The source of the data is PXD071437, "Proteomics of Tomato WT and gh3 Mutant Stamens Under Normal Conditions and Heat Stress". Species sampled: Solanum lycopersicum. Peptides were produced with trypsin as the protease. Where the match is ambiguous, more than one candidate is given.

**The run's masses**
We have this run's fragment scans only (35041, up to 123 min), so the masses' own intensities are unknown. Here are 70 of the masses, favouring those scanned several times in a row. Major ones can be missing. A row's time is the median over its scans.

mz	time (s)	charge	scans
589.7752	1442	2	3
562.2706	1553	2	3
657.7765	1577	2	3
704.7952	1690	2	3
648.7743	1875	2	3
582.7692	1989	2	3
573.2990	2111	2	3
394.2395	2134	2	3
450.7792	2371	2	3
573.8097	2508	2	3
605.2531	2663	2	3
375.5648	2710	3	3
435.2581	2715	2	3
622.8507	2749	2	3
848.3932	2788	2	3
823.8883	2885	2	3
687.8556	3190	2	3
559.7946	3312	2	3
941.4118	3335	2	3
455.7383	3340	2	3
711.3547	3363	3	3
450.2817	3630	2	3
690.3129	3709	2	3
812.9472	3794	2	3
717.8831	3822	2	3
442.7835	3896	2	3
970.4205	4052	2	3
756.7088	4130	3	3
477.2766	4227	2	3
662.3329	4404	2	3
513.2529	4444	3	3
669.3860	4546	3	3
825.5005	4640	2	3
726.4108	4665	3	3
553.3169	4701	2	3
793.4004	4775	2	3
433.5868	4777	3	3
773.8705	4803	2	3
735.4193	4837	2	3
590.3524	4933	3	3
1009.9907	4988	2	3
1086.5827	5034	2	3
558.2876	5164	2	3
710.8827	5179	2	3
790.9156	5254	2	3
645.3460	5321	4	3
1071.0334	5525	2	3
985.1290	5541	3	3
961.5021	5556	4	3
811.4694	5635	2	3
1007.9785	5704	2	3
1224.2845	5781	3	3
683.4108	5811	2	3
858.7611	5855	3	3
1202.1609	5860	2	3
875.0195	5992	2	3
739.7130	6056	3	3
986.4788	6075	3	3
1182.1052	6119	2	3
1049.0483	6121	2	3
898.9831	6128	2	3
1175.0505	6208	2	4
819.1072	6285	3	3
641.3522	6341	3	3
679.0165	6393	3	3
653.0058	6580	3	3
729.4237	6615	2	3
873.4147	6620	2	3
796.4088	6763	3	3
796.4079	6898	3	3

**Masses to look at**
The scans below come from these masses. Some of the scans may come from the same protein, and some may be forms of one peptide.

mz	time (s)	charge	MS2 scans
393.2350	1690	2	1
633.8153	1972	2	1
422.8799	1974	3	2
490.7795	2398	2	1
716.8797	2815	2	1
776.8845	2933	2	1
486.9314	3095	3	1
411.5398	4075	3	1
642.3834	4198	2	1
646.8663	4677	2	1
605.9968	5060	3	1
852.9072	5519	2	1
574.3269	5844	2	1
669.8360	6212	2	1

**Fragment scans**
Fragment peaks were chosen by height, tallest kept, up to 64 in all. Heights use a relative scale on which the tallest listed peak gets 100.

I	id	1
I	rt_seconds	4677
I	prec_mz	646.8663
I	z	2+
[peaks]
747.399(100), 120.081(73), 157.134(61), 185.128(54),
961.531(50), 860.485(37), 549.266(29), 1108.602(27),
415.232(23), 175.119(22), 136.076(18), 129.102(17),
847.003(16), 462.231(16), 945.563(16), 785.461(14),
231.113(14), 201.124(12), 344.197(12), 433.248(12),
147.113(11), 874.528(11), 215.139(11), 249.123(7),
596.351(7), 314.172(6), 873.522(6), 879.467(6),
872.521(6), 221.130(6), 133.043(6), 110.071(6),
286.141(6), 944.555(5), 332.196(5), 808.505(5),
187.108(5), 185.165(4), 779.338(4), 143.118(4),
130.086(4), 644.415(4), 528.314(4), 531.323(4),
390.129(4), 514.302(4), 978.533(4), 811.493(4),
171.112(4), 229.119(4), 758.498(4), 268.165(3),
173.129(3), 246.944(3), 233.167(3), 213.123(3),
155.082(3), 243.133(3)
Peptide call: ALFTIVVSGTER, near certain
Protein: ACT domain-containing protein (LOC101265999, A0A3Q7J6Z4)
Annotated peaks: 175.119 (y1 +R) | 462.231 (y4 +GTE) | 549.266 (y5 +S) | 747.399 (y7 +VV) | 860.485 (y8 +I) | 961.531 (y9 +T) | 1108.602 (y10 +F) | 185.128 (b2 +AL) | 332.196 (b3 +F) | 433.248 (b4 +T) | 415.232 (b4-H2O) | 528.314 (b5-H2O) | 157.134 (a2) | 187.108 (int(VS)) | 215.139 (int(TI)) | 221.130 (int(FT-CO)) | 231.113 (int(FT-H2O)) | 249.123 (int(FT)) | 120.081 (imm(F))

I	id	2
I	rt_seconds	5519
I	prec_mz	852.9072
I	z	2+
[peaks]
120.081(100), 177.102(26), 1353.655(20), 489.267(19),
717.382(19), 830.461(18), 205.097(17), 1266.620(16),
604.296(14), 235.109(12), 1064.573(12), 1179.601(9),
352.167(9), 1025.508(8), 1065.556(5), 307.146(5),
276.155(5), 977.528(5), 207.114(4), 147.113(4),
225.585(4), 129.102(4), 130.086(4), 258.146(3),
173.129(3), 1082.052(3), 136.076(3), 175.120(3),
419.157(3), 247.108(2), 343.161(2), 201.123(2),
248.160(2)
Peptide call: GFFSSDSFLLDNVEK, near certain
Protein: Proline iminopeptidase (LOC101246987, A0A3Q7JM86)
Annotated peaks: 147.113 (y1 +K) | 276.155 (y2 +E) | 489.267 (y4 +NV) | 604.296 (y5 +D) | 717.382 (y6 +L) | 830.461 (y7 +L) | 977.528 (y8 +F) | 1064.573 (y9 +S) | 1179.601 (y10 +D) | 1266.620 (y11 +S) | 1353.655 (y12 +S) | 205.097 (b2 +GF) | 352.167 (b3 +F) | 129.102 (y1-H2O) | 130.086 (y1-NH3) | 258.146 (y2-H2O) | 177.102 (a2) | 207.114 (int(FS-CO)) | 235.109 (int(FS)) | 343.161 (int(LDN)) | 120.081 (imm(F))

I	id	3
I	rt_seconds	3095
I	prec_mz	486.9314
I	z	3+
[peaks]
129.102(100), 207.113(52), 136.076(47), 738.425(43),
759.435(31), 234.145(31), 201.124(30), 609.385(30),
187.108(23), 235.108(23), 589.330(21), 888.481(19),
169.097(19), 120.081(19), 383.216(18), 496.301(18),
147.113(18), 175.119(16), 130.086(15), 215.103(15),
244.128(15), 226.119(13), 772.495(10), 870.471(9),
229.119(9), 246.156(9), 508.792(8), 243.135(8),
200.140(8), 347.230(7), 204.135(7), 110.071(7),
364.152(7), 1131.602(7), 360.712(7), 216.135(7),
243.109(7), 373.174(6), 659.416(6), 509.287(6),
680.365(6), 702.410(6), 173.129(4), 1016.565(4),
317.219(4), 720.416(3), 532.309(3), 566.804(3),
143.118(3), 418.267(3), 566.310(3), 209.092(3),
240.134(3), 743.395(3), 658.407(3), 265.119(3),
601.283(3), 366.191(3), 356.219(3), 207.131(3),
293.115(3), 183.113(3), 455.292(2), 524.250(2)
Peptide call: VDIDKEGLGNALSK, near certain
Protein: Thioredoxin domain-containing protein (A0A3Q7F0V4)
Annotated peaks: 147.113 (y1 +K) | 234.145 (y2 +S) | 347.230 (y3 +L) | 418.267 (y4 +A) | 532.309 (y5 +N) | 589.330 (y6 +G) | 702.410 (y7 +L) | 759.435 (y8 +G) | 888.481 (y9 +E) | 1016.565 (y10 +K) | 508.792 (y10++) | 1131.602 (y11 +D) | 566.310 (y11++) | 680.365 (y13++ +DI) | 215.103 (b2 +VD) | 129.102 (y1-H2O) | 130.086 (y1-NH3) | 216.135 (y2-H2O) | 201.124 (y4-NH3++) | 187.108 (a2) | 243.109 (int(GNA)) | 373.174 (int(DKE))

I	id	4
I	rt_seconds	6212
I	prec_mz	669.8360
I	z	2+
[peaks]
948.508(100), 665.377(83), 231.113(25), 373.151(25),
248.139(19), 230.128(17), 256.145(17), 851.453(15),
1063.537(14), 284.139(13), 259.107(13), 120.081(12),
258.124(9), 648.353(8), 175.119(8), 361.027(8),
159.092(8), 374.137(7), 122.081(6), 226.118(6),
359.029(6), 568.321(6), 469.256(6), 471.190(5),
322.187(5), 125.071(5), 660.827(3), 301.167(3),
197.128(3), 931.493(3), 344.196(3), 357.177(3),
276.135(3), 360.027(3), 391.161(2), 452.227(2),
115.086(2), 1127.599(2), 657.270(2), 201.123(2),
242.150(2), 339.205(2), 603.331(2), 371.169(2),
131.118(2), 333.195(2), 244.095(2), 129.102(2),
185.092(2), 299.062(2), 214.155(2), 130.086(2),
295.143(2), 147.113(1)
Peptide call: QFDPWPVFFR, near certain
Protein: Mitochondrial ATP synthase 6 kDa subunit (A0A3Q7INB0)
Annotated peaks: 175.119 (y1 +R) | 322.187 (y2 +F) | 469.256 (y3 +F) | 568.321 (y4 +V) | 665.377 (y5 +P) | 333.195 (y5++) | 851.453 (y6 +W) | 948.508 (y7 +P) | 1063.537 (y8 +D) | 276.135 (b2 +QF) | 391.161 (b3 +D) | 452.227 (y3-NH3) | 648.353 (y5-NH3) | 258.124 (b2-H2O) | 259.107 (b2-NH3) | 373.151 (b3-H2O) | 374.137 (b3-NH3) | 471.190 (b4-NH3) | 657.270 (b5-NH3) | 248.139 (a2) | 660.827 (precursor-H2O++) | 197.128 (int(PV)) | 256.145 (int(PW-CO)) | 284.139 (int(PW)) | 295.143 (int(FF)) | 344.196 (int(PVF)) | 120.081 (imm(F)) | 159.092 (imm(W))

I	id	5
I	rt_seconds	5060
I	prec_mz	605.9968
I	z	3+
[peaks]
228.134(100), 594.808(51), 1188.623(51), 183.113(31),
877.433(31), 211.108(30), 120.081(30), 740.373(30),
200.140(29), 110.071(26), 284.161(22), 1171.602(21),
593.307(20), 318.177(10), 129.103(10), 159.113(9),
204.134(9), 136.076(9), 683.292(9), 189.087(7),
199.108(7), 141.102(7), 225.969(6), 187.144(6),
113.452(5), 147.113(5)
Peptide call: LNITSVPTLHFFQNGK, near certain
Protein: Thioredoxin domain-containing protein (A0A3Q7F0V4)
Annotated peaks: 147.113 (y1 +K) | 204.134 (y2 +G) | 318.177 (y3 +N) | 593.307 (y5 +FQ) | 740.373 (y6 +F) | 877.433 (y7 +H) | 1188.623 (y10 +PTL) | 594.808 (y10++) | 228.134 (b2 +LN) | 129.103 (y1-H2O) | 211.108 (b2-NH3) | 200.140 (a2) | 189.087 (int(TS)) | 199.108 (int(PT)) | 284.161 (int(SVP)) | 110.071 (imm(H)) | 120.081 (imm(F))

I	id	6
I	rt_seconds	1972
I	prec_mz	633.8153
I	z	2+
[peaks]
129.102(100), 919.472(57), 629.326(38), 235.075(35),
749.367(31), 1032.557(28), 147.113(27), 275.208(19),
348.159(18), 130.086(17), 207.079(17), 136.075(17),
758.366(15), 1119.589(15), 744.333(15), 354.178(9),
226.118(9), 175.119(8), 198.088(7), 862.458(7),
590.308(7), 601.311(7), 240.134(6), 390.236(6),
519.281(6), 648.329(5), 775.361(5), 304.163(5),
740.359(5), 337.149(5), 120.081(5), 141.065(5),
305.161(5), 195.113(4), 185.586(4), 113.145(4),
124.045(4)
Peptide call: M[Oxidation]SLGLTEEDKK, near certain
Protein: Mitochondrial ATP synthase 6 kDa subunit (A0A3Q7INB0)
Annotated peaks: 147.113 (y1 +K) | 275.208 (y2 +K) | 390.236 (y3 +D) | 519.281 (y4 +E) | 749.367 (y6 +TE) | 862.458 (y7 +L) | 919.472 (y8 +G) | 1032.557 (y9 +L) | 1119.589 (y10 +S) | 235.075 (b2 +M[Oxidation]S) | 348.159 (b3 +L) | 129.102 (y1-H2O) | 130.086 (y1-NH3) | 207.079 (a2)

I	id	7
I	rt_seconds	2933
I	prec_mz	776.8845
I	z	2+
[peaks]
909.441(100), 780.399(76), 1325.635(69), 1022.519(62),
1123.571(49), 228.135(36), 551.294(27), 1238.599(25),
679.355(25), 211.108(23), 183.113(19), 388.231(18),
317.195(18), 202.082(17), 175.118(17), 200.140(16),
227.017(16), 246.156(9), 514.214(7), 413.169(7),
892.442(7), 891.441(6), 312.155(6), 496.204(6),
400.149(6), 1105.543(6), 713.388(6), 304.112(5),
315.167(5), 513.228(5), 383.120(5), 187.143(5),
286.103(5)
Peptide call: LNSDTLETQYAAAR, near certain
Protein: Proline iminopeptidase (LOC101246987, A0A3Q7JM86)
Annotated peaks: 175.118 (y1 +R) | 246.156 (y2 +A) | 317.195 (y3 +A) | 388.231 (y4 +A) | 551.294 (y5 +Y) | 679.355 (y6 +Q) | 780.399 (y7 +T) | 909.441 (y8 +E) | 1022.519 (y9 +L) | 1123.571 (y10 +T) | 1238.599 (y11 +D) | 1325.635 (y12 +S) | 228.135 (b2 +LN) | 315.167 (b3 +S) | 891.441 (y8-H2O) | 211.108 (b2-NH3) | 413.169 (b4-NH3) | 513.228 (b5-H2O) | 514.214 (b5-NH3) | 200.140 (a2) | 202.082 (int(NS)) | 286.103 (int(SDT-H2O)) | 304.112 (int(SDT)) | 892.442 (y8-H2O isotope)

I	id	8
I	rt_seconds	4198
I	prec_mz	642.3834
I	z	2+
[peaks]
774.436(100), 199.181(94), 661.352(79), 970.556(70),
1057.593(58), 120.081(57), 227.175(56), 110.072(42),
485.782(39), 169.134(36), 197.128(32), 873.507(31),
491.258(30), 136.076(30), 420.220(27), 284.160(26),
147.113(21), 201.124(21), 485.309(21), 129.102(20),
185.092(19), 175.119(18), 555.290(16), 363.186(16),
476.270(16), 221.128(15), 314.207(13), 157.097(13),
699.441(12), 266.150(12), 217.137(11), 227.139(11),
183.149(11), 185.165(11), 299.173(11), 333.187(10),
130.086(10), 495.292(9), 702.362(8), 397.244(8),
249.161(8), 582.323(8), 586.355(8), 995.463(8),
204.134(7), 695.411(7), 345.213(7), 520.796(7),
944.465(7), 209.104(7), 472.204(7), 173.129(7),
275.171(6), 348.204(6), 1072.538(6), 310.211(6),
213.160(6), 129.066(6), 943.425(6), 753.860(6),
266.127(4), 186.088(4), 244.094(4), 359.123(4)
Peptide call: LLSPVIGQLSEK, near certain
Protein: Thioredoxin domain-containing protein (A0A3Q7F0V4)
Annotated peaks: 147.113 (y1 +K) | 363.186 (y3 +SE) | 476.270 (y4 +L) | 661.352 (y6 +GQ) | 774.436 (y7 +I) | 873.507 (y8 +V) | 970.556 (y9 +P) | 485.782 (y9++) | 1057.593 (y10 +S) | 227.175 (b2 +LL) | 314.207 (b3 +S) | 129.102 (y1-H2O) | 130.086 (y1-NH3) | 199.181 (a2) | 157.097 (int(SP-CO)) | 169.134 (int(PV-CO)) | 173.129 (int(LS-CO)) | 185.092 (int(SP)) | 185.165 (int(VI-CO)) | 186.088 (int(GQ)) | 197.128 (int(PV)) | 201.124 (int(LS)) | 213.160 (int(VI)) | 266.150 (int(SPV-H2O)) | 284.160 (int(SPV)) | 299.173 (int(IGQ)) | 310.211 (int(PVI)) | 397.244 (int(LSPV)) | 495.292 (int(PVIGQ))

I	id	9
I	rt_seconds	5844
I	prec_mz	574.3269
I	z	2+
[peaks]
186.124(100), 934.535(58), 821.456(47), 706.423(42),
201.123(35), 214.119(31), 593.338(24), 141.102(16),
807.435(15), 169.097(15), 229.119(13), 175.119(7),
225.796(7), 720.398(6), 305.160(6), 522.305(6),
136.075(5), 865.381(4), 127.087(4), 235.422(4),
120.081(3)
Peptide call: NVLDIASIFR, near certain
Protein: ACT domain-containing protein (LOC101265999, A0A3Q7J6Z4)
Annotated peaks: 175.119 (y1 +R) | 522.305 (y4 +SIF) | 593.338 (y5 +A) | 706.423 (y6 +I) | 821.456 (y7 +D) | 934.535 (y8 +L) | 214.119 (b2 +NV) | 305.160 (y2-NH3) | 186.124 (a2) | 201.123 (int(SI)) | 229.119 (int(LD)) | 120.081 (imm(F))

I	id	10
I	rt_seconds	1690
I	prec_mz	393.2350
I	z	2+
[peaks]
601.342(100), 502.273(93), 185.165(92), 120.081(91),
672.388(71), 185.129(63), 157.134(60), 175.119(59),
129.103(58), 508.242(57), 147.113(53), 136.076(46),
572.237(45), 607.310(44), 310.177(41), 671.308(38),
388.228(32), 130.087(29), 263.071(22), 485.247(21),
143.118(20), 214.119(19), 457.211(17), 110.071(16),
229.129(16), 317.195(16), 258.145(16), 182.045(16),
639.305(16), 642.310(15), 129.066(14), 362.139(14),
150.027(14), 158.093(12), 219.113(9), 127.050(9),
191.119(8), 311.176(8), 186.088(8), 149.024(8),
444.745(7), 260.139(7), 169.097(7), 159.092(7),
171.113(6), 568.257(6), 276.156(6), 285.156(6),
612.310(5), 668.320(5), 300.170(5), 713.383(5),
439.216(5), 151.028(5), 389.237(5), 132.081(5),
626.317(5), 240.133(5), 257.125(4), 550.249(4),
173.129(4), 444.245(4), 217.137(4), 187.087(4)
Peptide call: IAVNAAAR, near certain
Protein: ACT domain-containing protein (LOC101265999, A0A3Q7J6Z4)
Annotated peaks: 175.119 (y1 +R) | 317.195 (y3 +AA) | 388.228 (y4 +A) | 502.273 (y5 +N) | 601.342 (y6 +V) | 672.388 (y7 +A) | 185.129 (b2 +IA) | 158.093 (y1-NH3) | 229.129 (y2-NH3) | 300.170 (y3-NH3) | 485.247 (y5-NH3) | 157.134 (a2) | 214.119 (int(AAA)) | 257.125 (int(NAA)) | 285.156 (int(AVN))

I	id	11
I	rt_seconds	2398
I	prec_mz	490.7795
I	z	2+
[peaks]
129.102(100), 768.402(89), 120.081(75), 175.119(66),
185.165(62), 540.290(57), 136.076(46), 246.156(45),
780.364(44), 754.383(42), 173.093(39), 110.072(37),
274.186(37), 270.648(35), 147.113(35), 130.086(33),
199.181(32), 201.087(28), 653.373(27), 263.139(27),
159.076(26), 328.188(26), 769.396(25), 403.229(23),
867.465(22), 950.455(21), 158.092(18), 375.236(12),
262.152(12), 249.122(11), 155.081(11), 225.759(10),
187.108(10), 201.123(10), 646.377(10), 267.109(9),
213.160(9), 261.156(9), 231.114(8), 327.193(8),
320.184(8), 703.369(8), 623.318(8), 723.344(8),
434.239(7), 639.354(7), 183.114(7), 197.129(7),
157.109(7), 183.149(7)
Peptide call: LVDIHEVR, near certain
Protein: ACT domain-containing protein (LOC101265999, A0A3Q7J6Z4)
Annotated peaks: 175.119 (y1 +R) | 274.186 (y2 +V) | 403.229 (y3 +E) | 540.290 (y4 +H) | 270.648 (y4++) | 653.373 (y5 +I) | 327.193 (y5++) | 768.402 (y6 +D) | 867.465 (y7 +V) | 434.239 (y7++) | 213.160 (b2 +LV) | 328.188 (b3 +D) | 157.109 (y1-H2O) | 158.092 (y1-NH3) | 185.165 (a2) | 110.072 (imm(H))

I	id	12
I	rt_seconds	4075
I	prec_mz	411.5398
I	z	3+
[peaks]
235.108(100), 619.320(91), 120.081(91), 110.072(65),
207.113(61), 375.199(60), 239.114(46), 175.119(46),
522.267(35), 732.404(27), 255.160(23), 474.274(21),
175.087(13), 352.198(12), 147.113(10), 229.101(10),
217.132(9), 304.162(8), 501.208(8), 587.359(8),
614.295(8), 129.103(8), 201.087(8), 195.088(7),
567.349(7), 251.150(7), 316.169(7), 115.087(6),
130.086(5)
Peptide call: DFTHLPFAER, near certain
Protein: ACT domain-containing protein (LOC101265999, A0A3Q7J6Z4)
Annotated peaks: 175.119 (y1 +R) | 304.162 (y2 +E) | 375.199 (y3 +A) | 522.267 (y4 +F) | 619.320 (y5 +P) | 732.404 (y6 +L) | 501.208 (b4) | 614.295 (b5 +L) | 235.108 (a2) | 201.087 (int(AE)) | 239.114 (int(TH)) | 251.150 (int(HL)) | 352.198 (int(THL)) | 110.072 (imm(H)) | 120.081 (imm(F))

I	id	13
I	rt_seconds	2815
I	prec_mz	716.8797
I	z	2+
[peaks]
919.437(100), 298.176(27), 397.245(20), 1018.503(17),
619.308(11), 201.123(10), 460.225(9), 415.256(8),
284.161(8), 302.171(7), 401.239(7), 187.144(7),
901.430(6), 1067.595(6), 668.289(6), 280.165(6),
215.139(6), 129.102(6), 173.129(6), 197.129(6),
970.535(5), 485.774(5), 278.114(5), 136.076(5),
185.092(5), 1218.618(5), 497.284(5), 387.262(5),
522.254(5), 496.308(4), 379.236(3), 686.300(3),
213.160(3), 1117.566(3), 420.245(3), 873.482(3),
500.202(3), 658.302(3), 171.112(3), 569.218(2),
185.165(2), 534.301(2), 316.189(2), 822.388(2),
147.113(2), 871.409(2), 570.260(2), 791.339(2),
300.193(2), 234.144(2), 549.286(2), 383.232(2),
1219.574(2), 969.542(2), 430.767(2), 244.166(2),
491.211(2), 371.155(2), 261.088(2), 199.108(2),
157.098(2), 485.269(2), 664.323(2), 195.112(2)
Peptide call: ITTVVPGTDESVSK, near certain
Protein: ACT domain-containing protein (LOC101265999, A0A3Q7J6Z4)
Annotated peaks: 147.113 (y1 +K) | 234.144 (y2 +S) | 420.245 (y4 +SV) | 549.286 (y5 +E) | 664.323 (y6 +D) | 822.388 (y8 +GT) | 919.437 (y9 +P) | 460.225 (y9++) | 1018.503 (y10 +V) | 1117.566 (y11 +V) | 1218.618 (y12 +T) | 215.139 (b2 +IT) | 316.189 (b3 +T) | 415.256 (b4 +V) | 129.102 (y1-H2O) | 901.430 (y9-H2O) | 197.129 (b2-H2O) | 298.176 (b3-H2O) | 397.245 (b4-H2O) | 496.308 (b5-H2O) | 187.144 (a2) | 387.262 (a4) | 173.129 (int(TV-CO)) | 201.123 (int(TV)) | 284.161 (int(TTV-H2O)) | 300.193 (int(TVV)) | 302.171 (int(TTV)) | 371.155 (int(PGTD)) | 401.239 (int(TTVV)) | 500.202 (int(PGTDE))

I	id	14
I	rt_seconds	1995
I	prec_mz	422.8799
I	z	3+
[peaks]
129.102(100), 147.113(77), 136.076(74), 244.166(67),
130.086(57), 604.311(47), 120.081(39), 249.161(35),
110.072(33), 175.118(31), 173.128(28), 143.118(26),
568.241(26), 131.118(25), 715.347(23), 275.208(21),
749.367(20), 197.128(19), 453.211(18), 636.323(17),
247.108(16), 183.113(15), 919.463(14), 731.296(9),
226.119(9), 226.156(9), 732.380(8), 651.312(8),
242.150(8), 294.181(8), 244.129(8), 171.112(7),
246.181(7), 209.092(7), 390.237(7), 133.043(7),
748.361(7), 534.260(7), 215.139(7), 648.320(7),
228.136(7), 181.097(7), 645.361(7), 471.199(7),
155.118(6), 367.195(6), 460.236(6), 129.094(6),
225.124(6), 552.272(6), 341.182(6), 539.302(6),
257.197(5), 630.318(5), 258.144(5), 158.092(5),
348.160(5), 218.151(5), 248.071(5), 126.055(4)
The same neutral mass as scan 6, at another charge and at about the same time. Recurring here: that scan's b3, y1, y2, y3, y6 and y8.
Peptide call: M[Oxidation]SLGLTEEDKK, near certain
Protein: Mitochondrial ATP synthase 6 kDa subunit (A0A3Q7INB0)
Annotated peaks: 147.113 (y1 +K) | 275.208 (y2 +K) | 390.237 (y3 +D) | 648.320 (y5 +EE) | 749.367 (y6 +T) | 919.463 (y8 +GL) | 460.236 (y8++) | 348.160 (b3 +M[Oxidation]SL) | 748.361 (b7) | 129.102 (y1-H2O) | 130.086 (y1-NH3) | 257.197 (y2-H2O) | 630.318 (y5-H2O) | 341.182 (b4-CH4SO) | 258.144 (int(SLG))

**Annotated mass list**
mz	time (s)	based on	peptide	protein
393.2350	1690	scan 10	IAVNAAAR	ACT domain-containing protein (A0A3Q7J6Z4)
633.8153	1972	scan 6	M[Oxidation]SLGLTEEDKK	Mitochondrial ATP synthase 6 kDa subunit (A0A3Q7INB0)
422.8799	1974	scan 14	M[Oxidation]SLGLTEEDKK	Mitochondrial ATP synthase 6 kDa subunit (A0A3Q7INB0)
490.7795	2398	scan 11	LVDIHEVR	ACT domain-containing protein (A0A3Q7J6Z4)
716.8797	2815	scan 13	ITTVVPGTDESVSK	ACT domain-containing protein (A0A3Q7J6Z4)
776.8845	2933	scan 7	LNSDTLETQYAAAR	Proline iminopeptidase (A0A3Q7JM86)
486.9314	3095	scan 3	VDIDKEGLGNALSK	Thioredoxin domain-containing protein (A0A3Q7F0V4)
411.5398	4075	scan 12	DFTHLPFAER	ACT domain-containing protein (A0A3Q7J6Z4)
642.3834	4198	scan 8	LLSPVIGQLSEK	Thioredoxin domain-containing protein (A0A3Q7F0V4)
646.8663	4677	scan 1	ALFTIVVSGTER	ACT domain-containing protein (A0A3Q7J6Z4)
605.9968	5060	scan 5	LNITSVPTLHFFQNGK	Thioredoxin domain-containing protein (A0A3Q7F0V4)
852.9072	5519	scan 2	GFFSSDSFLLDNVEK	Proline iminopeptidase (A0A3Q7JM86)
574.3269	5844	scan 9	NVLDIASIFR	ACT domain-containing protein (A0A3Q7J6Z4)
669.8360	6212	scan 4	QFDPWPVFFR	Mitochondrial ATP synthase 6 kDa subunit (A0A3Q7INB0)

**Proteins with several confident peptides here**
- Scans 1, 9, 10, 11, 12 and 13: 6 peptides of ACT domain-containing protein (LOC101265999, A0A3Q7J6Z4). These scans cover residues 118-129, 355-368, 376-393, 400-407 and 409-418 of its 481 residues.
- Scans 2 and 7: 2 peptides of Proline iminopeptidase (LOC101246987, A0A3Q7JM86). These scans cover residues 262-275 and 318-332 of its 400 residues.
- Scans 3, 5 and 8: 3 peptides of Thioredoxin domain-containing protein (A0A3Q7F0V4). These scans cover residues 136-147 and 156-185 of its 207 residues.
- Scans 4, 6 and 14: 2 peptides of Mitochondrial ATP synthase 6 kDa subunit (A0A3Q7INB0). These scans cover residues 3-12 and 35-45 of its 55 residues.